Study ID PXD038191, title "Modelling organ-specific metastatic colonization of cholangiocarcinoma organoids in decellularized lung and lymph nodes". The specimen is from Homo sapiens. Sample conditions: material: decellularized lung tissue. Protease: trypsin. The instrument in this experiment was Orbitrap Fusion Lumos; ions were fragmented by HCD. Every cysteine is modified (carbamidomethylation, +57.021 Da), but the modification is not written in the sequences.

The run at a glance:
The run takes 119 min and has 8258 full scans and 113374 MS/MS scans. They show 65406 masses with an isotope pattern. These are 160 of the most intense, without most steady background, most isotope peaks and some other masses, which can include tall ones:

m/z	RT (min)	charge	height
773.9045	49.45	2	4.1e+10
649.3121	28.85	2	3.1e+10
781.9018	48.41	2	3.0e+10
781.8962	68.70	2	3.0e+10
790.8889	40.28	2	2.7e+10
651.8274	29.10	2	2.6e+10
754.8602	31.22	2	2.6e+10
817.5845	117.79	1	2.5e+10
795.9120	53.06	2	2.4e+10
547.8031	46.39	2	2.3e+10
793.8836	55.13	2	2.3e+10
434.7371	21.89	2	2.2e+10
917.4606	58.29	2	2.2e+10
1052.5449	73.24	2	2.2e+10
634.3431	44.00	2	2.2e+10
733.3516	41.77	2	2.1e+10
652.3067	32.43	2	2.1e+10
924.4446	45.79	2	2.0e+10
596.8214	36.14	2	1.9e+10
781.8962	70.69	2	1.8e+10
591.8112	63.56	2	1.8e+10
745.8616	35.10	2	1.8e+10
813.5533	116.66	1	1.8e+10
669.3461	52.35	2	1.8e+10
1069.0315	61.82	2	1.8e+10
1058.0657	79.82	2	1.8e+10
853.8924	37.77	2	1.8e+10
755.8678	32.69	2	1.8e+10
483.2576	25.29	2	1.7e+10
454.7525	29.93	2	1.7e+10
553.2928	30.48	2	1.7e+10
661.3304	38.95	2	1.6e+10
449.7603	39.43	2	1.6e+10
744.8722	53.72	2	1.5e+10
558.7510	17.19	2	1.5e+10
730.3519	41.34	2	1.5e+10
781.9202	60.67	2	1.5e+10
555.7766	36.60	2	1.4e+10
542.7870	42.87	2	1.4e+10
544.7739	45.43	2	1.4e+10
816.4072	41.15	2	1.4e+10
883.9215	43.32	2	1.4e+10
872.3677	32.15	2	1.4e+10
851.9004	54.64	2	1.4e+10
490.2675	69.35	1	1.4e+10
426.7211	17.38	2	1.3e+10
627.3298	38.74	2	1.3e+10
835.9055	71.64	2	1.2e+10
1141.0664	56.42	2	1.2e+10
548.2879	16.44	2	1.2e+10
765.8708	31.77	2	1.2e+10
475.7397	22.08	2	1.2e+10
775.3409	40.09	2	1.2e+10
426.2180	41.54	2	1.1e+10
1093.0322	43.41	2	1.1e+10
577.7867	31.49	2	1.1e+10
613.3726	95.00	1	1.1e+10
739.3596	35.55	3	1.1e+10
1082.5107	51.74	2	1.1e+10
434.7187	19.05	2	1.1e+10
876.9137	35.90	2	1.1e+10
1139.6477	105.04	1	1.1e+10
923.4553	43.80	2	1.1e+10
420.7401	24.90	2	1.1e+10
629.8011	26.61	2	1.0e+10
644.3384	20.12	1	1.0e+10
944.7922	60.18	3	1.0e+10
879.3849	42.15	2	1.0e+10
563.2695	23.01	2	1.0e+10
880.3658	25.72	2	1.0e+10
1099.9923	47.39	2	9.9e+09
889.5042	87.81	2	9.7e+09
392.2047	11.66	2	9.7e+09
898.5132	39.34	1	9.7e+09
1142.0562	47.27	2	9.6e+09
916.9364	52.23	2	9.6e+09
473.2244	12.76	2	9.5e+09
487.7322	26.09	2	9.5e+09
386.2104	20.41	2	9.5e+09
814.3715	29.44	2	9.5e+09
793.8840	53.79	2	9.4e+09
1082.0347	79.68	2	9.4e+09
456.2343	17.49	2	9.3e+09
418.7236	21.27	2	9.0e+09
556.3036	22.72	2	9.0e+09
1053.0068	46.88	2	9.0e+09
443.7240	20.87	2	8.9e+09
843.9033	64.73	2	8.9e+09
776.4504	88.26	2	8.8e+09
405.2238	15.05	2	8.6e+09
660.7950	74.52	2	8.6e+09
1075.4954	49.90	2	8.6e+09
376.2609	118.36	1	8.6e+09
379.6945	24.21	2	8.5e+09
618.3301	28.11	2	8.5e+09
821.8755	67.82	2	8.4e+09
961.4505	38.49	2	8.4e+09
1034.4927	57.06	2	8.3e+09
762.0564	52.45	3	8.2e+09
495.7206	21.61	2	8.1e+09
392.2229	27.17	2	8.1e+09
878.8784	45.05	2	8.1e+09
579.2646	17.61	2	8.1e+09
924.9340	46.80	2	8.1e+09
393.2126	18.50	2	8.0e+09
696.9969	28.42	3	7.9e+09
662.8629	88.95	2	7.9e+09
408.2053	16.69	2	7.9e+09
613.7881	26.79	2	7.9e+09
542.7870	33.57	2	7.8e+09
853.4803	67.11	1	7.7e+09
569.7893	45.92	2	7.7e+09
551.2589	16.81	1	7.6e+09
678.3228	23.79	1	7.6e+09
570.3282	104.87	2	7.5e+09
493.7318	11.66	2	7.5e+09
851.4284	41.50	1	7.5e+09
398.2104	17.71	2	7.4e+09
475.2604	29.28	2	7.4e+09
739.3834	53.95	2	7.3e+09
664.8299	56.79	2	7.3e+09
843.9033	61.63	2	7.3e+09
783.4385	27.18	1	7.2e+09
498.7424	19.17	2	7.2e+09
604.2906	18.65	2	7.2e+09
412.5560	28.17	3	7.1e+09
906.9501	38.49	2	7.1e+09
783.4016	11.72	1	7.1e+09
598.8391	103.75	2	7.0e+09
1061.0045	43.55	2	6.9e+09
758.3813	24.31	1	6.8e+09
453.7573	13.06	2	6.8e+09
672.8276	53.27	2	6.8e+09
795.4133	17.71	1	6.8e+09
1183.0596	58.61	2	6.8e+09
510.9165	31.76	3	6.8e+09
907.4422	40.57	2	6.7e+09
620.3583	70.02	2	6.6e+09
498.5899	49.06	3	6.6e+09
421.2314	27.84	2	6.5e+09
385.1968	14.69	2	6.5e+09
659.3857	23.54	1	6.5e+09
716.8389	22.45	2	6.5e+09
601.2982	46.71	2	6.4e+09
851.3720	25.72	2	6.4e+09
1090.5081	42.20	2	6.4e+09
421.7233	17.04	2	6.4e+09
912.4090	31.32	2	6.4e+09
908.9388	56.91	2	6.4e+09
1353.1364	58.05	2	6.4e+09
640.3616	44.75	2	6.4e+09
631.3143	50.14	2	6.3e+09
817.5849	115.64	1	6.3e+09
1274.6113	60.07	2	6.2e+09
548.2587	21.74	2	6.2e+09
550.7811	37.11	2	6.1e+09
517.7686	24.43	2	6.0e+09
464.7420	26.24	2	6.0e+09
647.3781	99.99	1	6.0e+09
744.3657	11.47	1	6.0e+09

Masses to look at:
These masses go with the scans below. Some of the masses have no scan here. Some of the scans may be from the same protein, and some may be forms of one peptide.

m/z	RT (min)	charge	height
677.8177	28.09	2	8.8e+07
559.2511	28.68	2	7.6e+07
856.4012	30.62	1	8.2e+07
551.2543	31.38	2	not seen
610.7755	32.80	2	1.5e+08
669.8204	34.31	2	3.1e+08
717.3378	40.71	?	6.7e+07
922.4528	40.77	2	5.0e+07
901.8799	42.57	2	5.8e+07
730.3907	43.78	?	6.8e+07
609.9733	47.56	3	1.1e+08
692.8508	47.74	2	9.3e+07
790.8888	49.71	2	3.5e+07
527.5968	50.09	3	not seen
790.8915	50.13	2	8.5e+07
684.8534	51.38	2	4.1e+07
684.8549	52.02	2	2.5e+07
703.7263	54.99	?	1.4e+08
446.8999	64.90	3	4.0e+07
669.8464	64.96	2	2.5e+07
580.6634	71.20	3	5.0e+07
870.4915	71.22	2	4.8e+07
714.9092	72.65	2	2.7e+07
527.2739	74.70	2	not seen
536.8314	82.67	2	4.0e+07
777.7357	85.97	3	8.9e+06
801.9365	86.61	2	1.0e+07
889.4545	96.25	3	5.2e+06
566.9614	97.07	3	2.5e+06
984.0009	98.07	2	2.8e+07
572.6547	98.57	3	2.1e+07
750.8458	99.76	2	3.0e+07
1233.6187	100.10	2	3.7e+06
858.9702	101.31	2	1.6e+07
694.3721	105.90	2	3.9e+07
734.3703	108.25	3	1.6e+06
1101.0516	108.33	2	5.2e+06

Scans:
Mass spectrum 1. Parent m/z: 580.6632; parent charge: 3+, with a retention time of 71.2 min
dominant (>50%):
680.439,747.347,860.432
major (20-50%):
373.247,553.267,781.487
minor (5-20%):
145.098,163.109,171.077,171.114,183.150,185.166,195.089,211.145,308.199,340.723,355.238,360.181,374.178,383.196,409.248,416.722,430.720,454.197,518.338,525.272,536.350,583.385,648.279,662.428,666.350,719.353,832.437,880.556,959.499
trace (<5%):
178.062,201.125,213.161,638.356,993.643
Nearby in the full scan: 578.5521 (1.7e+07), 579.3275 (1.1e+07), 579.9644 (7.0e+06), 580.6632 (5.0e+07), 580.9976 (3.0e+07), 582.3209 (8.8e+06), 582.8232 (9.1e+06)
Fragment ions:
mz,ion
373.247,y3 +P[+15.9949]LK
583.385,y5 +PL
680.439,y6 +P
340.723,y6²⁺
781.487,y7 +T
880.556,y8 +V
993.643,y9 +L
195.089,b2 +GH
648.279,b7
747.347,b8 +V
374.178,b8²⁺
860.432,b9 +L
430.720,b9²⁺
959.499,b10 +V
355.238,y3-H2O
719.353,a8
832.437,a9
171.077,internal P[+15.9949]G
183.150,internal PL-CO
185.166,internal VL-CO
201.125,internal VT
211.145,internal PL
213.161,internal VL
308.199,internal PPL
383.196,internal P[+15.9949]P[+15.9949]GV
409.248,internal TPPL
454.197,internal P[+15.9949]GP[+15.9949]P[+15.9949]G
553.267,internal P[+15.9949]GP[+15.9949]P[+15.9949]GV
Sequence: GHP[+15.9949]GP[+15.9949]P[+15.9949]GVLVTPPLP[+15.9949]LK (likely, 70%); or something unlisted (unlikely, 30%)

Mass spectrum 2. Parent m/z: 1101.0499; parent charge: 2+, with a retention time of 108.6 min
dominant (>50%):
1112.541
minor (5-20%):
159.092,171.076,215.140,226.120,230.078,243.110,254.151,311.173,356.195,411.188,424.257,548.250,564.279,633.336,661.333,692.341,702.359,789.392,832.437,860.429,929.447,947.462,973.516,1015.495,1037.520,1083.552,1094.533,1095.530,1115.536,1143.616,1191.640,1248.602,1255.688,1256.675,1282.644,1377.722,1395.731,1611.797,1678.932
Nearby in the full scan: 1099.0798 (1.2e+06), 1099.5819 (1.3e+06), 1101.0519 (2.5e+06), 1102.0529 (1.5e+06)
Fragment ions:
mz,ion
702.359,y6
1015.495,y9 +PTD
1112.541,y10 +P
1282.644,y12 +GL
1395.731,y13 +L
1611.797,y15 +TD
243.110,b3 +GGQ
356.195,b4 +L
1094.533,y10-H2O
1377.722,y13-H2O
411.188,internal PPTD
548.250,internal PPTDH
564.279,internal PTDHL
661.333,internal PPTDHL
692.341,internal PTDHLQ
1095.530,y10-H2O+i
Sequence: GGQLSFTDLGLPPTDHLQASF (probable, 90%)

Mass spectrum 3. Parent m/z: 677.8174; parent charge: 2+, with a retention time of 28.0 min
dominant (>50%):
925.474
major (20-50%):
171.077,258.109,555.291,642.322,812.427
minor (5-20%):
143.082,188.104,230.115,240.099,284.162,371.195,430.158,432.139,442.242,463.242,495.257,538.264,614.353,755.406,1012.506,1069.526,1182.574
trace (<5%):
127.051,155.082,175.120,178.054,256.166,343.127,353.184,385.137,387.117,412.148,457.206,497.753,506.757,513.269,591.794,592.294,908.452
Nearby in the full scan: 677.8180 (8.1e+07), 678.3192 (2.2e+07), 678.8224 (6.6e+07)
Fragment ions:
mz,ion
175.120,y1 +R
442.242,y4 +P[+15.9949]GP
555.291,y5 +P[+15.9949]
642.322,y6 +S
755.406,y7 +I
812.427,y8 +G
925.474,y9 +P[+15.9949]
463.242,y9²⁺
1012.506,y10 +S
506.757,y10²⁺
1069.526,y11 +G
1182.574,y12 +P[+15.9949]
591.794,y12²⁺
343.127,b4
430.158,b5 +S
538.264,y5-NH3
908.452,y9-NH3
497.753,y10-H2O²⁺
412.148,b5-H2O
258.109,a3
143.082,internal P[+15.9949]G-CO
155.082,internal GP
171.077,internal P[+15.9949]G
284.162,internal P[+15.9949]GI
371.195,internal SP[+15.9949]GI
592.294,y12²⁺+i
Sequence: GDP[+15.9949]GSP[+15.9949]GISP[+15.9949]P[+15.9949]GPR (likely, 65%); or something unlisted (unlikely, 35%)

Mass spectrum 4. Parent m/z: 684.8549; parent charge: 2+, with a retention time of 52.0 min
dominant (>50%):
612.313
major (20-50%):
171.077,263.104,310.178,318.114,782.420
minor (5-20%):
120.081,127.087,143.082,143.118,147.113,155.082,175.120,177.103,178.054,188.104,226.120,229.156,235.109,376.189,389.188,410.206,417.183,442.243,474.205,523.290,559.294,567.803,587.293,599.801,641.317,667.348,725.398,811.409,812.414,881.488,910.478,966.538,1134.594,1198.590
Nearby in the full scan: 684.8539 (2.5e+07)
Fragment ions:
mz,ion
175.120,y1 +R
442.243,y4 +PP[+15.9949]G
612.313,y6 +P[+15.9949]G
725.398,y7 +L
782.420,y8 +G
881.488,y9 +V
1198.590,y12 +P[+15.9949]GM[+15.9949]
599.801,y12²⁺
587.293,b6
1134.594,y12-CH4SO
567.803,y12-CH4SO²⁺
523.290,b6-CH4SO
143.118,a2
559.294,a6
127.087,internal GP-CO
143.082,internal P[+15.9949]G-CO
155.082,internal GP
171.077,internal P[+15.9949]G
318.114,internal P[+15.9949]GM[+15.9949]
417.183,internal P[+15.9949]GM[+15.9949]V
474.205,internal P[+15.9949]GM[+15.9949]VG
Sequence: GIP[+15.9949]GM[+15.9949]VGLP[+15.9949]GPP[+15.9949]GR (likely, 70%); or something unlisted (unlikely, 30%)

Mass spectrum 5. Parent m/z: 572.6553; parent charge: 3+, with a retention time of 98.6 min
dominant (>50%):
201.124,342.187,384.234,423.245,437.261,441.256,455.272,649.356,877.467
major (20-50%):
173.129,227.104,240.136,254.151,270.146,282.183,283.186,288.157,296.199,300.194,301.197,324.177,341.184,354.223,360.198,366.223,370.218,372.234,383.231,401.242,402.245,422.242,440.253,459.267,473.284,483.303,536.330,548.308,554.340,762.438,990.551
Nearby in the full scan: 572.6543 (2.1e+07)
Fragment ions:
mz,ion
548.308,y5
649.356,y6 +T
762.438,y7 +L
877.467,y8 +D
990.551,y9 +L
201.124,b2 +LS
401.242,b4 +LS
296.199,b3-H2O
383.231,b4-H2O
173.129,a2
270.146,internal SLS-H2O
288.157,internal SLS
Sequence: LSLSPEVLDLTSNSLK (probable, 90%)

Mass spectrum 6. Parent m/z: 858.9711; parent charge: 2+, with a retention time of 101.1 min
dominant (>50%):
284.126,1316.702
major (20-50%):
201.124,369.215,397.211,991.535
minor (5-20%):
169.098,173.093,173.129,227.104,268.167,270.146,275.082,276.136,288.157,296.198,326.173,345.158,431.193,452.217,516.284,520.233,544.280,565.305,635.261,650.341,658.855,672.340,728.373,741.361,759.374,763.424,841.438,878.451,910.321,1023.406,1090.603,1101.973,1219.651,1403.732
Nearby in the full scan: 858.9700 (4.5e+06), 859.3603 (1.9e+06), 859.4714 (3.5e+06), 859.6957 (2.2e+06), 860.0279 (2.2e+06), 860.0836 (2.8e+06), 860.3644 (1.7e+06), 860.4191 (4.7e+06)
Relative to scan 5, this peptide measures about 0.98 Da heavier. Recurring here: scan 5's b2. Shifted by that mass: that scan's y6 to 650.341, y7 to 763.424, y8 to 878.451, y9 to 991.535.
Fragment ions:
mz,ion
650.341,y6
763.424,y7 +L
878.451,y8 +D
991.535,y9 +L
1090.603,y10 +V
1219.651,y11 +E
1316.702,y12 +P
658.855,y12²⁺
1403.732,y13 +S
201.124,b2 +LS
296.198,b3-H2O
173.129,a2
270.146,internal SLS-H2O
288.157,internal SLS
326.173,internal PEV
Sequence: LSLSPEVLDLTSN[+0.9840]SLK (probable, 85%); or something unlisted (unlikely, 15%)

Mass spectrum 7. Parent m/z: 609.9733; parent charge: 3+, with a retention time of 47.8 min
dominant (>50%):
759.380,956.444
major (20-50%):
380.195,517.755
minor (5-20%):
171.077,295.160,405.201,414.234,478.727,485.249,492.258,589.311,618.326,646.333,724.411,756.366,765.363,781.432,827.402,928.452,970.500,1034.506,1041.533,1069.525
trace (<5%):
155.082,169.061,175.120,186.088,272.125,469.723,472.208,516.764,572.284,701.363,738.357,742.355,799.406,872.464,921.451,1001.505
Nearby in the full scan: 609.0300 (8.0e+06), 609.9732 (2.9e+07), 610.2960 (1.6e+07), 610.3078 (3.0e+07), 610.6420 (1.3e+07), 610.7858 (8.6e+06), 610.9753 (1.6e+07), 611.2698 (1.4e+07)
Fragment ions:
mz,ion
175.120,y1 +R
492.258,y4 +P[+15.9949]GF
589.311,y5 +P
295.160,y5²⁺
646.333,y6 +G
759.380,y7 +P[+15.9949]
380.195,y7²⁺
872.464,y8 +I
1001.505,y9 +E
485.249,b5
756.366,b8 +P[+15.9949]GT
827.402,b9 +A
956.444,b10 +E
478.727,b10²⁺
1069.525,b11 +I
572.284,y5-NH3
742.355,y7-NH3
738.357,b8-H2O
405.201,b9-H2O²⁺
469.723,b10-H2O²⁺
799.406,a9
928.452,a10
1041.533,a11
155.082,internal GP
171.077,internal P[+15.9949]G
272.125,internal P[+15.9949]GT
472.208,internal P[+15.9949]GTAE
Sequence: GRP[+15.9949]GTP[+15.9949]GTAEIP[+15.9949]GPP[+15.9949]GFR (likely, 70%); or something unlisted (unlikely, 30%)

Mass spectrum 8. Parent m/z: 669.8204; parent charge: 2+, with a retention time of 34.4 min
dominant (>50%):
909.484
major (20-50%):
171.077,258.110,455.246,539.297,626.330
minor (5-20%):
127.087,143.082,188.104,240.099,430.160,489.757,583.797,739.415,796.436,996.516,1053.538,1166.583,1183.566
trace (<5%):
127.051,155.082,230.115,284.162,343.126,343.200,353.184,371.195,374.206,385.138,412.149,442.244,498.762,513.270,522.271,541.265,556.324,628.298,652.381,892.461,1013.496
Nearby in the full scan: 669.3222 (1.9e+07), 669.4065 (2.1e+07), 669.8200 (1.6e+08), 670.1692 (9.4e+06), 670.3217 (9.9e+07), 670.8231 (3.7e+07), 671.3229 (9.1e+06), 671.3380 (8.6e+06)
Fragment ions:
mz,ion
442.244,y4
539.297,y5 +P
626.330,y6 +S
739.415,y7 +I
796.436,y8 +G
909.484,y9 +P[+15.9949]
455.246,y9²⁺
996.516,y10 +S
498.762,y10²⁺
1053.538,y11 +G
1166.583,y12 +P[+15.9949]
583.797,y12²⁺
343.126,b4
430.160,b5 +S
522.271,y5-NH3
892.461,y9-NH3
489.757,y10-H2O²⁺
412.149,b5-H2O
258.110,a3
127.087,internal GP-CO
143.082,internal P[+15.9949]G-CO
155.082,internal GP
171.077,internal P[+15.9949]G
284.162,internal P[+15.9949]GI
371.195,internal SP[+15.9949]GI
541.265,internal P[+15.9949]GSP[+15.9949]GI
Sequence: GDP[+15.9949]GSP[+15.9949]GISPP[+15.9949]GPR (likely, 70%); or something unlisted (unlikely, 30%)

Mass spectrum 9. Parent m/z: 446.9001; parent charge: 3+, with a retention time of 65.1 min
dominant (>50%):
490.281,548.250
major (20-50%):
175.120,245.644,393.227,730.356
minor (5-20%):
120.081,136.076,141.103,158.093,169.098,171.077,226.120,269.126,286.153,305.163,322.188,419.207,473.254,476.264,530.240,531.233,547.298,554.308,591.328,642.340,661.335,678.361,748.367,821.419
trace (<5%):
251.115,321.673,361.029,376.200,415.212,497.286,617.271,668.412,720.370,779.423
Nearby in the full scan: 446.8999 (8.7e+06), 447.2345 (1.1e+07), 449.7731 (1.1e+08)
Fragment ions:
mz,ion
175.120,y1 +R
322.188,y2 +F
393.227,y3 +A
490.281,y4 +P
245.644,y4²⁺
591.328,y5 +T
678.361,y6 +S
286.153,b2 +ER
548.250,b4 +FN[+0.9840]
661.335,b5 +I
748.367,b6 +S
158.093,y1-NH3
305.163,y2-NH3
376.200,y3-NH3
473.254,y4-NH3
269.126,b2-NH3
415.212,b3-H2O
530.240,b4-H2O
730.356,b6-H2O
720.370,a6
141.103,internal PA-CO
169.098,internal PA
419.207,internal RFN[+0.9840]
120.081,Imm-F
Sequence: ERFN[+0.9840]ISTPAFR (confident, 99%)

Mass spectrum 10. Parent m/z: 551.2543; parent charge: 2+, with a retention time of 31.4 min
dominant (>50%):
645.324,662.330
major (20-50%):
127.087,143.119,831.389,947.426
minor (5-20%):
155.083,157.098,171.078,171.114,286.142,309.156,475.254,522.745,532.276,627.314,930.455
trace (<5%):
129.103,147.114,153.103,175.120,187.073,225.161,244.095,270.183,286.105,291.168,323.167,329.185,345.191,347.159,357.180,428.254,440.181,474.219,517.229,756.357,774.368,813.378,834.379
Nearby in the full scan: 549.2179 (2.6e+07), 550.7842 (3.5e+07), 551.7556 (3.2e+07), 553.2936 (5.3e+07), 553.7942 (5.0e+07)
Fragment ions:
mz,ion
175.120,y1 +R
345.191,y3 +P[+15.9949]G
662.330,y6 +P[+15.9949]GF
834.379,y8 +GD
947.426,y9 +P[+15.9949]
474.219,y9²⁺
522.745,y10²⁺ +P
155.083,b2 +GP
440.181,b5 +P[+15.9949]GD
127.087,a2
286.105,internal P[+15.9949]GD
Sequence: GPP[+15.9949]GDP[+15.9949]GFP[+15.9949]GR (likely, 75%); or something unlisted (unlikely, 25%)

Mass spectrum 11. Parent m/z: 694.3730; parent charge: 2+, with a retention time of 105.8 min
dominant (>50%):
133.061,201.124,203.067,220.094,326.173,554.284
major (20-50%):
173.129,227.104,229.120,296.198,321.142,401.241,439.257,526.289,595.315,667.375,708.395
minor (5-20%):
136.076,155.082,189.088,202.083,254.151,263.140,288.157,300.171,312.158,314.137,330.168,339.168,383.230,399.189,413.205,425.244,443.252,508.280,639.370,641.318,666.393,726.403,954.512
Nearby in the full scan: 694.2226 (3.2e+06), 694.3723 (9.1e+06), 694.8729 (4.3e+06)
Against scan 5, the neutral mass is about 328.21 Da lighter. Shared peaks include that scan's b2 and b4. Moved by the same mass: that scan's y5 to 220.094 (y2 here), y6 to 321.142 (y3 here).
Fragment ions:
mz,ion
133.061,y1 +N
220.094,y2 +S
321.142,y3 +T
201.124,b2 +LS
401.241,b4 +LS
726.403,b7 +PEV
954.512,b9 +LD
202.083,y2-H2O
203.067,y2-NH3
296.198,b3-H2O
383.230,b4-H2O
708.395,b7-H2O
173.129,a2
189.088,internal TS
227.104,internal PE
229.120,internal EV
288.157,internal SLS
312.158,internal DLT-H2O
314.137,internal SPE
326.173,internal PEV
330.168,internal DLT
413.205,internal SPEV
439.257,internal PEVL
443.252,internal LDLT
554.284,internal PEVLD
Sequence: LSLSPEVLDLTSN (confident, 99%)

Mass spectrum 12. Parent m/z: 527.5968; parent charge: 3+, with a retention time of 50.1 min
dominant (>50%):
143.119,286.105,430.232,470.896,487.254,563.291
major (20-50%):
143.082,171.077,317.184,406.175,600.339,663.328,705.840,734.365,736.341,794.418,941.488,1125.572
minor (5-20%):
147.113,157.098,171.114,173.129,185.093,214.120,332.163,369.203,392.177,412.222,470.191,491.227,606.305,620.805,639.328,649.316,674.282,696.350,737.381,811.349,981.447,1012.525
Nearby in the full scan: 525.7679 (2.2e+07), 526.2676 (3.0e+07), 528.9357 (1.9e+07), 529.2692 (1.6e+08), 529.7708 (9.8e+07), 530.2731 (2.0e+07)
Fragment ions:
mz,ion
147.113,y1 +K
317.184,y3 +P[+15.9949]G
430.232,y4 +P[+15.9949]
487.254,y5 +G
600.339,y6 +L
369.203,y7²⁺ +H
794.418,y8 +G
941.488,y9 +F
1012.525,y10 +A
1125.572,y11 +P[+15.9949]
563.291,y11²⁺
620.805,y12²⁺ +D
649.316,y13²⁺ +G
705.840,y14²⁺ +P[+15.9949]
470.896,y14³⁺
171.114,b2 +GI
981.447,b10
491.227,b10²⁺
412.222,y4-H2O
143.119,a2
143.082,internal P[+15.9949]G-CO
157.098,internal P[+15.9949]A-CO
171.077,internal P[+15.9949]G
185.093,internal P[+15.9949]A
286.105,internal P[+15.9949]GD
332.163,internal P[+15.9949]AF
470.191,internal P[+15.9949]GDP[+15.9949]A
639.328,internal P[+15.9949]AFGHL
Sequence: GIP[+15.9949]GDP[+15.9949]AFGHLGP[+15.9949]P[+15.9949]GK (likely, 75%); or something unlisted (unlikely, 25%)

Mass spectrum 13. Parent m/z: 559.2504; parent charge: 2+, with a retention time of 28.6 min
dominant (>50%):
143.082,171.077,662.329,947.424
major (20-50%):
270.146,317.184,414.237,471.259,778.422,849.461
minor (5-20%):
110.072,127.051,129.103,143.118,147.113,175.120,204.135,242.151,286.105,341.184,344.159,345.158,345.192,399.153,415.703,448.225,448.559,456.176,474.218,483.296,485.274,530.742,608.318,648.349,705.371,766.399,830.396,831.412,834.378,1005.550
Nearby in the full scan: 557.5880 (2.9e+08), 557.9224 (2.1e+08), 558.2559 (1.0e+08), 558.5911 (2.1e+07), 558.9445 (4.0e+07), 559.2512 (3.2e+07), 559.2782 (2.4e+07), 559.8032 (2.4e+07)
Fragment ions:
mz,ion
175.120,y1 +R
345.192,y3 +P[+15.9949]G
662.329,y6 +P[+15.9949]GF
834.378,y8 +GD
947.424,y9 +P[+15.9949]
474.218,y9²⁺
530.742,y10²⁺ +P[+15.9949]
171.077,b2 +GP[+15.9949]
456.176,b5 +P[+15.9949]GD
143.082,a2
286.105,internal P[+15.9949]GD
399.153,internal P[+15.9949]P[+15.9949]GD
Sequence: GP[+15.9949]P[+15.9949]GDP[+15.9949]GFP[+15.9949]GR (likely, 75%); or something unlisted (unlikely, 25%)

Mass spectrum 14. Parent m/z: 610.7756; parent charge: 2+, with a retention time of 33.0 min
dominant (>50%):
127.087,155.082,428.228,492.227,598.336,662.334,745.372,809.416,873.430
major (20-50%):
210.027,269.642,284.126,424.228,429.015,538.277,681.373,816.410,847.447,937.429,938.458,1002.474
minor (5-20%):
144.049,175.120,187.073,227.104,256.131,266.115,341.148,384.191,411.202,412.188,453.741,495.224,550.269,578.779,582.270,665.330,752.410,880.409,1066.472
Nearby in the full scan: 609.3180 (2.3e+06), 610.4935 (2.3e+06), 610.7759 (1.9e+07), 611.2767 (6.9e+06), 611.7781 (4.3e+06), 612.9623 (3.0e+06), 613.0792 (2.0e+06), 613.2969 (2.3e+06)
Fragment ions:
mz,ion
175.120,y1 +R
492.227,y4 +PGM[+31.9898]
662.334,y6 +GL
880.409,y8 +AM[+15.9949]
937.429,y9 +G
1066.472,y10 +E
582.270,y11²⁺ +P
155.082,b2 +GP
284.126,b3 +E
341.148,b4 +G
412.188,b5 +A
745.372,y7-CH4SO
816.410,y8-CH4SO
873.430,y9-CH4SO
1002.474,y10-CH4SO
550.269,y11-CH4SO²⁺
266.115,b3-H2O
495.224,b6-CH4SO
665.330,b8-CH4SO
127.087,a2
256.131,a3
384.191,a5
578.779,precursor-CH4SO²⁺
Sequence: GPEGAM[+15.9949]GLPGM[+31.9898]R (probable, 85%); or something unlisted (unlikely, 15%)

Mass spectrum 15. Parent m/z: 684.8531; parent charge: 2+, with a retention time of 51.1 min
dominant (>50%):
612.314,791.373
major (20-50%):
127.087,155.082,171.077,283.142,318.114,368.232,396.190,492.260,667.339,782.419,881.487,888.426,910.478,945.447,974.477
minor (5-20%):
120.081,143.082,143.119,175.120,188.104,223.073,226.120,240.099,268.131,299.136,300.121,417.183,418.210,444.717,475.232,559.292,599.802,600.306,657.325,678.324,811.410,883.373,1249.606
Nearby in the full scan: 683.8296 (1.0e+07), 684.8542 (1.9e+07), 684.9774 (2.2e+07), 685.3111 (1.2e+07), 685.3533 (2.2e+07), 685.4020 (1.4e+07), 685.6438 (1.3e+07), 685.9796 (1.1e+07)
Fragment ions:
mz,ion
175.120,y1 +R
612.314,y6
782.419,y8 +GL
881.487,y9 +V
599.802,y12²⁺ +P[+15.9949]GM[+15.9949]
143.119,a2
268.131,internal P[+15.9949]GP
318.114,internal P[+15.9949]GM[+15.9949]
417.183,internal P[+15.9949]GM[+15.9949]V
600.306,y12²⁺+i
Sequence: GIP[+15.9949]GM[+15.9949]VGLP[+15.9949]GPP[+15.9949]GR (unlikely, 35%); or something unlisted (likely, 65%)

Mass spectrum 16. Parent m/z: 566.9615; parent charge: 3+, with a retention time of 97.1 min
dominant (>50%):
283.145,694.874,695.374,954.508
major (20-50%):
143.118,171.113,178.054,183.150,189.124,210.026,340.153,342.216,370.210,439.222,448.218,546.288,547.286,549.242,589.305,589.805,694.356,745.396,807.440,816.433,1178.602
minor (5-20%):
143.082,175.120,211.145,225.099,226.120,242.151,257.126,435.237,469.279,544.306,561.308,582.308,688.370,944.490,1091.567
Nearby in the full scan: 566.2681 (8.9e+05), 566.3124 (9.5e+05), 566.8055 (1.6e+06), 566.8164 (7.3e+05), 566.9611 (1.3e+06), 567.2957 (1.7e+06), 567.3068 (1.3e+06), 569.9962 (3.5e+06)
Fragment ions:
mz,ion
175.120,y1 +R
448.218,y4 +SGE
547.286,y5 +V
694.356,y6 +F
807.440,y7 +L
954.508,y8 +F
1091.567,y9 +H
546.288,y9²⁺
1178.602,y10 +S
589.805,y10²⁺
694.874,y12²⁺ +PL
283.145,a2
183.150,internal PL-CO
211.145,internal PL
225.099,internal SH
435.237,internal PLSH
582.308,internal PLSHF
695.374,y12²⁺+i
Sequence: YFPLSHFLFVSGER (confident, 99%)

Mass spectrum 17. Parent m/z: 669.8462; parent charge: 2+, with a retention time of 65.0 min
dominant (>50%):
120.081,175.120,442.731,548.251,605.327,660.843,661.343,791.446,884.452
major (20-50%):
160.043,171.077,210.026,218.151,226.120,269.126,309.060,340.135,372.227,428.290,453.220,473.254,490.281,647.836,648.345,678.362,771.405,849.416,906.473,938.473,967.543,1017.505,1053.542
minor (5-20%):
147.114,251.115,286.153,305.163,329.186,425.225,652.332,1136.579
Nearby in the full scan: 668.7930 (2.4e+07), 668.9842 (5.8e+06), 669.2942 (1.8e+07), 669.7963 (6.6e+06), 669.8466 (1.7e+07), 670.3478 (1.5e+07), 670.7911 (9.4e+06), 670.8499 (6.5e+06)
Same neutral mass as scan 9, in a different charge state and at about the same time. The peaks in common include scan 9's b2, b4, y1, y4 and y6.
Fragment ions:
mz,ion
175.120,y1 +R
490.281,y4 +PAF
678.362,y6 +ST
791.446,y7 +I
906.473,y8 +N[+0.9840]
1053.542,y9 +F
605.327,y10²⁺ +R
286.153,b2 +ER
548.251,b4 +FN[+0.9840]
849.416,b7 +IST
1017.505,b9 +PA
305.163,y2-NH3
473.254,y4-NH3
269.126,b2-NH3
660.843,precursor-H2O²⁺
120.081,Imm-F
661.343,precursor-H2O²⁺+i
Sequence: ERFN[+0.9840]ISTPAFR (confident, 99%)

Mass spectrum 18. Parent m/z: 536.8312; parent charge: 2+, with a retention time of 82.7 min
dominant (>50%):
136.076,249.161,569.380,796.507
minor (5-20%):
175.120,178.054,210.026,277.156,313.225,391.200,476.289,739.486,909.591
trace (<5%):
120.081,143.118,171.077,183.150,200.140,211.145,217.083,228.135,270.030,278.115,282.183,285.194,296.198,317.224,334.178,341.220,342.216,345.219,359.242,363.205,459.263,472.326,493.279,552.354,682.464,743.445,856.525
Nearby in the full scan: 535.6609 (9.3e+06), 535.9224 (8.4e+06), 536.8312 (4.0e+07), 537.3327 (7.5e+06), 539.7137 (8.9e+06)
Fragment ions:
mz,ion
175.120,y1 +R
359.242,y3 +AI
472.326,y4 +I
569.380,y5 +P
285.194,y5²⁺
682.464,y6 +I
739.486,y7 +G
796.507,y8 +G
909.591,y9 +L
277.156,b2 +YL
334.178,b3 +G
391.200,b4 +G
342.216,y3-NH3
552.354,y5-NH3
249.161,a2
363.205,a4
183.150,internal IP-CO
211.145,internal IP
228.135,internal LGG
282.183,internal PIA
341.220,internal LGGI
136.076,Imm-Y
Sequence: YLGGIPIAIR (confident, 99%)

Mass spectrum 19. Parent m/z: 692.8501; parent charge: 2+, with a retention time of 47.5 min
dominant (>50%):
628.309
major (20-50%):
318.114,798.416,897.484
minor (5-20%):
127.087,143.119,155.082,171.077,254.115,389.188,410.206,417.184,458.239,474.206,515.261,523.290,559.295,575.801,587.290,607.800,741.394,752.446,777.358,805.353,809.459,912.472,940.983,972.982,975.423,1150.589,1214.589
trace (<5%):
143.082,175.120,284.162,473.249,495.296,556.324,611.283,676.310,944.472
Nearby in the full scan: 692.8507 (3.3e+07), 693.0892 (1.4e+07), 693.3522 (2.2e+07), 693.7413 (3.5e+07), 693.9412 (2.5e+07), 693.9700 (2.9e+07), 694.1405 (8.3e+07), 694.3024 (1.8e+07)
Fragment ions:
mz,ion
175.120,y1 +R
458.239,y4 +P[+15.9949]P[+15.9949]G
515.261,y5 +G
628.309,y6 +P[+15.9949]
741.394,y7 +L
798.416,y8 +G
897.484,y9 +V
1214.589,y12 +P[+15.9949]GM[+15.9949]
607.800,y12²⁺
284.162,b3 +GIP[+15.9949]
587.290,b6 +GM[+15.9949]V
611.283,y6-NH3
1150.589,y12-CH4SO
575.801,y12-CH4SO²⁺
523.290,b6-CH4SO
143.119,a2
559.295,a6
143.082,internal P[+15.9949]G-CO
171.077,internal P[+15.9949]G
318.114,internal P[+15.9949]GM[+15.9949]
417.184,internal P[+15.9949]GM[+15.9949]V
474.206,internal P[+15.9949]GM[+15.9949]VG
Sequence: GIP[+15.9949]GM[+15.9949]VGLP[+15.9949]GP[+15.9949]P[+15.9949]GR (likely, 75%); or something unlisted (unlikely, 25%)

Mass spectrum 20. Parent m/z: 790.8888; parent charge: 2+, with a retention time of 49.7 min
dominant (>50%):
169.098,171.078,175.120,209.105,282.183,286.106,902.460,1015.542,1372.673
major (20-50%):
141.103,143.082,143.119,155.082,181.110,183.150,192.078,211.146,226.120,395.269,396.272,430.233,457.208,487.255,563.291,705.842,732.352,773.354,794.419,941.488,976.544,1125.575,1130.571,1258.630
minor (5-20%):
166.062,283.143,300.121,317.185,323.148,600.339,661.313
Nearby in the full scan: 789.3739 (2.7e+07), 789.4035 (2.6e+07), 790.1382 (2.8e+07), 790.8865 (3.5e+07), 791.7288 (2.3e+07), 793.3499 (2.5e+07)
Fragment ions:
mz,ion
317.185,y3 +P[+15.9949]GK
430.233,y4 +P[+15.9949]
487.255,y5 +G
600.339,y6 +L
794.419,y8 +GH
941.488,y9 +F
1125.575,y11 +P[+15.9949]A
563.291,y11²⁺
705.842,y14²⁺ +P[+15.9949]GD
143.119,a2
286.106,internal P[+15.9949]GD
300.121,internal DP[+15.9949]A
Sequence: GIP[+15.9949]GDP[+15.9949]AFGHLGP[+15.9949]P[+15.9949]GK (likely, 70%); or something unlisted (unlikely, 30%)

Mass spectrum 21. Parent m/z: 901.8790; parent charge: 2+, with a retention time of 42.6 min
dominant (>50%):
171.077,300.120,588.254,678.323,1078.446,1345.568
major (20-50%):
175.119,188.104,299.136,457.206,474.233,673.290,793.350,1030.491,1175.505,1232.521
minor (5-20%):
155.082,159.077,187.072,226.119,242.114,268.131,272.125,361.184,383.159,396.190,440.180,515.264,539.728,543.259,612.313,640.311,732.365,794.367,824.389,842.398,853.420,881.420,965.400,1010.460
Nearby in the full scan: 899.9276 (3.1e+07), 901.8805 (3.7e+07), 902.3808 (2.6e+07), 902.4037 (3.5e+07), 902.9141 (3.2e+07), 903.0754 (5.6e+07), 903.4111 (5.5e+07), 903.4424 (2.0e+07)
Fragment ions:
mz,ion
175.119,y1 +R
361.184,y3 +GE
474.233,y4 +P[+15.9949]
678.323,y6 +GF
793.350,y7 +D
965.400,y9 +GD
1078.446,y10 +P[+15.9949]
539.728,y10²⁺
1175.505,y11 +P
588.254,y11²⁺
1232.521,y12 +G
1345.568,y13 +P[+15.9949]
673.290,y13²⁺
159.077,b2 +GT
272.125,b3 +P[+15.9949]
457.206,y4-NH3
440.180,b5-H2O
155.082,internal GP
171.077,internal P[+15.9949]G
187.072,internal GE
268.131,internal P[+15.9949]GP
300.120,internal P[+15.9949]GE
383.159,internal PP[+15.9949]GD
Sequence: GTP[+15.9949]GEP[+15.9949]GPP[+15.9949]GDDGFP[+15.9949]GER (probable, 90%)

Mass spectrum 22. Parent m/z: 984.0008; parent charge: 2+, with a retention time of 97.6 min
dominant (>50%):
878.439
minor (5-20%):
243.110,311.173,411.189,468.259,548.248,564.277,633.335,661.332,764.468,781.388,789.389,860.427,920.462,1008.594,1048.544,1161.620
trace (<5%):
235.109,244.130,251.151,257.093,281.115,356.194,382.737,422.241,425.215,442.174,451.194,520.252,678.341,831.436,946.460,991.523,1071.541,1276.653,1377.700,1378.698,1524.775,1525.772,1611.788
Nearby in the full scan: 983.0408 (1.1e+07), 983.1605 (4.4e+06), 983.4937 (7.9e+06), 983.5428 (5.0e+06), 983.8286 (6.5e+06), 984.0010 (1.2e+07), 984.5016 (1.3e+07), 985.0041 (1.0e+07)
Relative to scan 2, the neutral mass is about 234.10 Da lighter. Recurring here: scan 2's b3 and b4. Moved by the same mass: scan 2's y6 to 468.259 (y4 here), y9 to 781.388 (y7 here), y10 to 878.439 (y8 here), y12 to 1048.544 (y10 here), y13 to 1161.620 (y11 here).
Fragment ions:
mz,ion
468.259,y4
781.388,y7 +PTD
878.439,y8 +P
991.523,y9 +L
1048.544,y10 +G
1161.620,y11 +L
1276.653,y12 +D
1377.700,y13 +T
1524.775,y14 +F
1611.788,y15 +S
243.110,b3 +GGQ
356.194,b4 +L
860.427,y8-H2O
425.215,b5-H2O
1071.541,b11-H2O
235.109,internal SF
251.151,internal HL
411.189,internal PPTD
451.194,internal PTDH
548.248,internal PPTDH
564.277,internal PTDHL
661.332,internal PPTDHL
1378.698,y13+i
1525.772,y14+i
Sequence: GGQLSFTDLGLPPTDHLQA (confident, 99%)

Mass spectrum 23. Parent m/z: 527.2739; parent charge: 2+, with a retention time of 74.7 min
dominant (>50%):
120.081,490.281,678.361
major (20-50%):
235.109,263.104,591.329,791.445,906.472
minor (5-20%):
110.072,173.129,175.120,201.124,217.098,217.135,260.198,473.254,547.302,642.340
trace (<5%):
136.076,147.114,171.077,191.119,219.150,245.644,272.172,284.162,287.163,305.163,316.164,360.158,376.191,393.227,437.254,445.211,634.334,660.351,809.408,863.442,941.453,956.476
Against scan 17, the neutral mass is about 285.14 Da lighter. Shared peaks include that scan's y1, y4, y6, y7 and y8. Shifted by that mass: that scan's b4 to 263.104 (b2 here).
Fragment ions:
mz,ion
175.120,y1 +R
393.227,y3 +AF
490.281,y4 +P
245.644,y4²⁺
591.329,y5 +T
678.361,y6 +S
791.445,y7 +I
906.472,y8 +N[+0.9840]
263.104,b2 +FN[+0.9840]
376.191,b3 +I
305.163,y2-NH3
473.254,y4-NH3
287.163,y5-H2O²⁺
660.351,y6-H2O
445.211,b4-H2O
235.109,a2
173.129,internal IS-CO
201.124,internal IS
120.081,Imm-F
Sequence: FN[+0.9840]ISTPAFR (confident, 99%)

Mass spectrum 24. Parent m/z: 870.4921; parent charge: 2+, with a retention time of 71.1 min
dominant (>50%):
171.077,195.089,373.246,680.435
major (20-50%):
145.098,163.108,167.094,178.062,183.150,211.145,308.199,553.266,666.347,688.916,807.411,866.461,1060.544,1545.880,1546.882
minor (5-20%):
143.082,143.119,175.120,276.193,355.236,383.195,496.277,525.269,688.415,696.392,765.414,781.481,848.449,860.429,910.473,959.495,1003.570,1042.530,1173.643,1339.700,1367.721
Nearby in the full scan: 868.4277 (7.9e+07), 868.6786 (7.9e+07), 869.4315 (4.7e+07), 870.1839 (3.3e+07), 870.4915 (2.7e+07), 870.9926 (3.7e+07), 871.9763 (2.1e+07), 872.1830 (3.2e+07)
Fragment ions: no ion series assigned
Sequence: unknown

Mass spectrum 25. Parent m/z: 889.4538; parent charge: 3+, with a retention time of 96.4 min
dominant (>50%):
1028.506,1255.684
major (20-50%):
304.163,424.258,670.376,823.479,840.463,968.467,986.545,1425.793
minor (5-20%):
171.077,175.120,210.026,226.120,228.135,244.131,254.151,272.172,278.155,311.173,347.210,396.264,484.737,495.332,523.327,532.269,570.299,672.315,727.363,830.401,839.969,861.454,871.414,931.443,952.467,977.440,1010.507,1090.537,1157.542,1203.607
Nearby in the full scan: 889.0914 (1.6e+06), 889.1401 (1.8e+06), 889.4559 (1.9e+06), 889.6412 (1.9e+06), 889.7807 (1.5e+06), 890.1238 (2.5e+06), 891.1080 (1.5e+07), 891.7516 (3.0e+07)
Fragment ions:
mz,ion
175.120,y1 +R
272.172,y2 +P
670.376,y6
830.401,y7 +C
931.443,y8 +T
1028.506,y9 +P
1157.542,y10 +E
228.135,b3 +LGG
1010.507,y9-H2O
Sequence: LGGFLLVLHSQTDQEPTCPLGMPR (probable, 90%)

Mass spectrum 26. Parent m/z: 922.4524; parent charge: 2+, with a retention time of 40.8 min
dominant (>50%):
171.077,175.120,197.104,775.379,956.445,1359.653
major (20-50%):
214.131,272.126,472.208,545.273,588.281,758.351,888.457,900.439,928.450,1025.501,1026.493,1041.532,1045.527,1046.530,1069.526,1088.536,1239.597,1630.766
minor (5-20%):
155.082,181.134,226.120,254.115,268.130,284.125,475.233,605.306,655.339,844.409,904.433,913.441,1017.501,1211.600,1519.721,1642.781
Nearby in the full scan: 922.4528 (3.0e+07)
Fragment ions:
mz,ion
175.120,y1 +R
605.306,y5
775.379,y7 +P[+15.9949]G
888.457,y8 +I
1017.501,y9 +E
1088.536,y10 +A
1359.653,y13 +P[+15.9949]GT
1630.766,y16 +P[+15.9949]GT
214.131,b2 +GR
956.445,b10
1069.526,b11 +I
1239.597,b13 +P[+15.9949]G
475.233,y4-NH3
588.281,y5-NH3
758.351,y7-NH3
197.104,b2-NH3
928.450,a10
1041.532,a11
1211.600,a13
913.441,precursor-H2O²⁺
171.077,internal P[+15.9949]G
254.115,internal P[+15.9949]GT-H2O
272.126,internal P[+15.9949]GT
284.125,internal P[+15.9949]GP[+15.9949]
472.208,internal P[+15.9949]GTAE
Sequence: GRP[+15.9949]GTP[+15.9949]GTAEIP[+15.9949]GP[+15.9949]P[+15.9949]GFR (possible, 40%); or something unlisted (possible, 60%)

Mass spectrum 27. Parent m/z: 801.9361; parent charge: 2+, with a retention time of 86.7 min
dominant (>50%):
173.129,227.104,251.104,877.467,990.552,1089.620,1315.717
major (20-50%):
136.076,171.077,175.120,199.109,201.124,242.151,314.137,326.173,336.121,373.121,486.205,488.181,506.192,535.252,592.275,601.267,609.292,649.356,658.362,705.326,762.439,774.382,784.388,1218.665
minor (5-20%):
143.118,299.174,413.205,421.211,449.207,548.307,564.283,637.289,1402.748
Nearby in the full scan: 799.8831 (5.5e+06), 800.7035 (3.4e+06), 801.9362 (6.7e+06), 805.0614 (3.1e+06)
Against scan 5, the neutral mass is about 113.09 Da lighter. The peaks in common include that scan's y5, y6, y7, y8 and y9.
Fragment ions:
mz,ion
548.307,y5
649.356,y6 +T
762.439,y7 +L
877.467,y8 +D
990.552,y9 +L
1089.620,y10 +V
1218.665,y11 +E
1315.717,y12 +P
658.362,y12²⁺
1402.748,y13 +S
201.124,b2 +SL
173.129,a2
199.109,internal PE-CO
227.104,internal PE
314.137,internal SPE
326.173,internal PEV
413.205,internal SPEV
Sequence: SLSPEVLDLTSNSLK (confident, 99%)

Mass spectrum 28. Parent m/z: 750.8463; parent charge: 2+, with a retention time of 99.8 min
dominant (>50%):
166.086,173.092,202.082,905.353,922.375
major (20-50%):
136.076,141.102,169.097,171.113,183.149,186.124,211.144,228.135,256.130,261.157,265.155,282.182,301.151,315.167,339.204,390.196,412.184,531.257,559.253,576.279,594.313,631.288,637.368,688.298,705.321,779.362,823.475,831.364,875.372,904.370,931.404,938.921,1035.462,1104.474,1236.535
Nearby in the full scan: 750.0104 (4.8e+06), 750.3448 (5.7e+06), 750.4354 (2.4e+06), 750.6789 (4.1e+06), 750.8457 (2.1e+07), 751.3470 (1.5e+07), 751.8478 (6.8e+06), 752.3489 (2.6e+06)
Fragment ions:
mz,ion
166.086,y1 +F
265.155,y2 +V
171.113,b2 +LG
228.135,b3 +G
315.167,b4 +S
576.279,b6 +NF
705.321,b7 +E
922.375,b9 +GC
1035.462,b10 +I
1236.535,b12 +SN
412.184,b5-NH3
559.253,b6-NH3
688.298,b7-NH3
904.370,b9-H2O
905.353,b9-NH3
1104.474,b11-H2O
202.082,internal GGS
301.151,internal SNV
Sequence: LGGSNFEGCISNVF (confident, 99%)

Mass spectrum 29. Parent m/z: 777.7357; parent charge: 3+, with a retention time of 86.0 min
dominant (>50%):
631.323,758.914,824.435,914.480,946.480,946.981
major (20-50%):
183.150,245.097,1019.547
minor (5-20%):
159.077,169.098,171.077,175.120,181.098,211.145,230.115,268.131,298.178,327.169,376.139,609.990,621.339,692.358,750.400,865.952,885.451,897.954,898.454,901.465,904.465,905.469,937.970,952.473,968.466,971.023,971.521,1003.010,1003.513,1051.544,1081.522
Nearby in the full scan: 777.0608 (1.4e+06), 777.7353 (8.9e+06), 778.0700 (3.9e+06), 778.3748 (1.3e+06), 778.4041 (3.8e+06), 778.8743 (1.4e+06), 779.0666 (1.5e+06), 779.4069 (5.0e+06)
Fragment ions:
mz,ion
175.120,y1 +R
621.339,y5
758.914,y13²⁺
824.435,y14²⁺ +M
897.954,y15²⁺ +M[+15.9949]
946.480,y16²⁺ +P
1051.544,y18²⁺ +PL
159.077,b2 +SA
230.115,b3 +A
327.169,b4 +P
904.465,b17²⁺
750.400,y13-NH3²⁺
865.952,y15-CH4SO²⁺
914.480,y16-CH4SO²⁺
937.970,y16-NH3²⁺
1019.547,y18-CH4SO²⁺
298.178,internal PLS
376.139,internal PM[+15.9949]M
898.454,y15²⁺+i
946.981,y16²⁺+i
Sequence: SAAPLPM[+15.9949]MPLSEEAIRPYVSR (probable, 90%)

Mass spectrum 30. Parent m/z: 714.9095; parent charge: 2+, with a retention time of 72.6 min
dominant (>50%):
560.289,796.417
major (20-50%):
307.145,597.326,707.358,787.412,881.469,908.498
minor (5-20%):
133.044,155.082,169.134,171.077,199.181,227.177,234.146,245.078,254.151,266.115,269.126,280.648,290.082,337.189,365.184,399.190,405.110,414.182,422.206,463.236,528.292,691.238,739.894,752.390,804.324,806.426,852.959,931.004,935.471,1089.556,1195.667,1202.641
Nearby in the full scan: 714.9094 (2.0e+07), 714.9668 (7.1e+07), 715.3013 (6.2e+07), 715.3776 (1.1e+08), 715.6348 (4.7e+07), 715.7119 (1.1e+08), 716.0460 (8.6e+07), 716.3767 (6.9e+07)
Fragment ions: no ion series assigned
Sequence: none found

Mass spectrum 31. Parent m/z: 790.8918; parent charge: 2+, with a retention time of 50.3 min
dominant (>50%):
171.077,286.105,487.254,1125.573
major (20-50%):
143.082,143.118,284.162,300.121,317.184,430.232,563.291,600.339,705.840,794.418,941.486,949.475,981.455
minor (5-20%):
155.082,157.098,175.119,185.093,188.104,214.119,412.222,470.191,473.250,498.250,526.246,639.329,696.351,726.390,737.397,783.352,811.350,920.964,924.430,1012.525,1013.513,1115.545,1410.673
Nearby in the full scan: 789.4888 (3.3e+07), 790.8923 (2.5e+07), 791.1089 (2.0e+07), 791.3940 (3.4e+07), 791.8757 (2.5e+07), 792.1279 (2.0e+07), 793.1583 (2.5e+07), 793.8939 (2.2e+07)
Fragment ions:
mz,ion
317.184,y3 +P[+15.9949]GK
430.232,y4 +P[+15.9949]
487.254,y5 +G
600.339,y6 +L
737.397,y7 +H
794.418,y8 +G
941.486,y9 +F
1012.525,y10 +A
1125.573,y11 +P[+15.9949]
563.291,y11²⁺
1410.673,y14 +P[+15.9949]GD
705.840,y14²⁺
284.162,b3 +GIP[+15.9949]
981.455,b10
412.222,y4-H2O
498.250,y10-NH3²⁺
143.118,a2
143.082,internal P[+15.9949]G-CO
157.098,internal P[+15.9949]A-CO
171.077,internal P[+15.9949]G
185.093,internal P[+15.9949]A
286.105,internal P[+15.9949]GD
300.121,internal DP[+15.9949]A
470.191,internal P[+15.9949]GDP[+15.9949]A
526.246,internal P[+15.9949]AFGH
639.329,internal P[+15.9949]AFGHL
Sequence: GIP[+15.9949]GDP[+15.9949]AFGHLGP[+15.9949]P[+15.9949]GK (likely, 75%); or something unlisted (unlikely, 25%)

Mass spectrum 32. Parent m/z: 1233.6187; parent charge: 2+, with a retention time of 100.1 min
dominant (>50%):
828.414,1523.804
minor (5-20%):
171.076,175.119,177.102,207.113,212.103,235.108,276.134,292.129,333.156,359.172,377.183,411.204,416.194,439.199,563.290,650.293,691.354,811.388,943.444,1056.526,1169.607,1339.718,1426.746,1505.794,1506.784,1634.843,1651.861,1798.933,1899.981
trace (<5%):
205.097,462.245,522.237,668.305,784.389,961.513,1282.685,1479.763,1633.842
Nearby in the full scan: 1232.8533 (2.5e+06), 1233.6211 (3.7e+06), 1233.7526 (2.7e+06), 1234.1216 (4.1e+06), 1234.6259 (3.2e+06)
Fragment ions:
mz,ion
175.119,y1 +R
462.245,y3 +WT
563.290,y4 +T
691.354,y5 +Q
828.414,y6 +H
1056.526,y8 +LD
1169.607,y9 +L
1282.685,y10 +I
1339.718,y11 +G
1426.746,y12 +S
1651.861,y14 +QP
1798.933,y15 +F
1899.981,y16 +T
235.108,b2 +SF
292.129,b3 +G
439.199,b4 +F
668.305,b6 +QT
943.444,b8 +FQ
1523.804,b14
811.388,y6-NH3
1633.842,y14-H2O
1634.843,y14-NH3
650.293,b6-H2O
1505.794,b14-H2O
1506.784,b14-NH3
207.113,a2
411.204,a4
177.102,internal FG-CO
205.097,internal FG
276.134,internal FQ
333.156,internal GFQ
359.172,internal FQT-H2O
377.183,internal FQT
416.194,internal QTW
Sequence: SFGFQTFQPSGILLDHQTWTR (confident, 99%)

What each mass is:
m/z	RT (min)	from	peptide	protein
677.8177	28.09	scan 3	GDP[+15.9949]GSP[+15.9949]GISP[+15.9949]P[+15.9949]GPR (uncertain)	COL4A4, if the peptide is right
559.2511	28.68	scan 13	GP[+15.9949]P[+15.9949]GDP[+15.9949]GFP[+15.9949]GR (uncertain)	COL4A4, if the peptide is right
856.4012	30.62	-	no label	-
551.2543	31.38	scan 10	GPP[+15.9949]GDP[+15.9949]GFP[+15.9949]GR (uncertain)	COL4A4, if the peptide is right
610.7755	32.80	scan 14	GPEGAM[+15.9949]GLPGM[+31.9898]R	COL4A4
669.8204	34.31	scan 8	GDP[+15.9949]GSP[+15.9949]GISPP[+15.9949]GPR (uncertain)	COL4A4, if the peptide is right
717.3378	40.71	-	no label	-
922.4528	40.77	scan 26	GRP[+15.9949]GTP[+15.9949]GTAEIP[+15.9949]GP[+15.9949]P[+15.9949]GFR (only a guess)	COL4A4, if the peptide is right
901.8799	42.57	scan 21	GTP[+15.9949]GEP[+15.9949]GPP[+15.9949]GDDGFP[+15.9949]GER	COL4A4
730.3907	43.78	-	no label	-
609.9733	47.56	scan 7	GRP[+15.9949]GTP[+15.9949]GTAEIP[+15.9949]GPP[+15.9949]GFR (uncertain)	COL4A4, if the peptide is right
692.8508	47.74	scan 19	GIP[+15.9949]GM[+15.9949]VGLP[+15.9949]GP[+15.9949]P[+15.9949]GR (uncertain)	COL4A4, if the peptide is right
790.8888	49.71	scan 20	GIP[+15.9949]GDP[+15.9949]AFGHLGP[+15.9949]P[+15.9949]GK (uncertain)	COL4A4, if the peptide is right
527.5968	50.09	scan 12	GIP[+15.9949]GDP[+15.9949]AFGHLGP[+15.9949]P[+15.9949]GK (uncertain)	COL4A4, if the peptide is right
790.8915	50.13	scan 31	GIP[+15.9949]GDP[+15.9949]AFGHLGP[+15.9949]P[+15.9949]GK (uncertain)	COL4A4, if the peptide is right
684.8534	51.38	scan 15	GIP[+15.9949]GM[+15.9949]VGLP[+15.9949]GPP[+15.9949]GR (only a guess)	COL4A4, if the peptide is right
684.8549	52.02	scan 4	GIP[+15.9949]GM[+15.9949]VGLP[+15.9949]GPP[+15.9949]GR (uncertain)	COL4A4, if the peptide is right
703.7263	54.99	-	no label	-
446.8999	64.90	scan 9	ERFN[+0.9840]ISTPAFR	LAMA3
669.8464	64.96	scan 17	ERFN[+0.9840]ISTPAFR	LAMA3
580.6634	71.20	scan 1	GHP[+15.9949]GP[+15.9949]P[+15.9949]GVLVTPPLP[+15.9949]LK (uncertain)	COL4A4, if the peptide is right
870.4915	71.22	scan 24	no label	-
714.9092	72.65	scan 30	no label	-
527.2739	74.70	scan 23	FN[+0.9840]ISTPAFR	LAMA3
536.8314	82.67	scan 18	YLGGIPIAIR	LAMA3
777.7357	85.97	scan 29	SAAPLPM[+15.9949]MPLSEEAIRPYVSR	COL4A4
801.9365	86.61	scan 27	SLSPEVLDLTSNSLK	LAMA3
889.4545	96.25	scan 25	LGGFLLVLHSQTDQEPTCPLGMPR	COL4A4
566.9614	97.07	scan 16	YFPLSHFLFVSGER	HS3ST6
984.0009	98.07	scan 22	GGQLSFTDLGLPPTDHLQA	LAMA3
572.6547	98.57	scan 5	LSLSPEVLDLTSNSLK	LAMA3
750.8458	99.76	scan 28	LGGSNFEGCISNVF	LAMA3
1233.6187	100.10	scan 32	SFGFQTFQPSGILLDHQTWTR	LAMA3
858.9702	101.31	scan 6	LSLSPEVLDLTSN[+0.9840]SLK	LAMA3
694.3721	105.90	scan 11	LSLSPEVLDLTSN	LAMA3
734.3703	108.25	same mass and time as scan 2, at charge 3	GGQLSFTDLGLPPTDHLQASF	LAMA3
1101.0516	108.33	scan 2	GGQLSFTDLGLPPTDHLQASF	LAMA3

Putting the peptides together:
- Scans 2, 5, 6, 9, 11, 17, 18, 22, 23, 27, 28 and 32: 10 peptides of Laminin subunit alpha-3 (LAMA3, Q16787). These scans cover residues 2715-2735, 2775-2814, 2887-2900 and 2904-2919 of its 3333 residues.
- Scans 14, 21, 25 and 29: 4 peptides of Collagen alpha-4(IV) chain (COL4A4, P53420). These scans cover residues 972-989, 1389-1400, 1463-1486 and 1545-1565 of its 1690 residues. Scans 1, 3, 4, 7, 8, 10, 12, 13, 15, 19, 20, 26 and 31 may belong here too.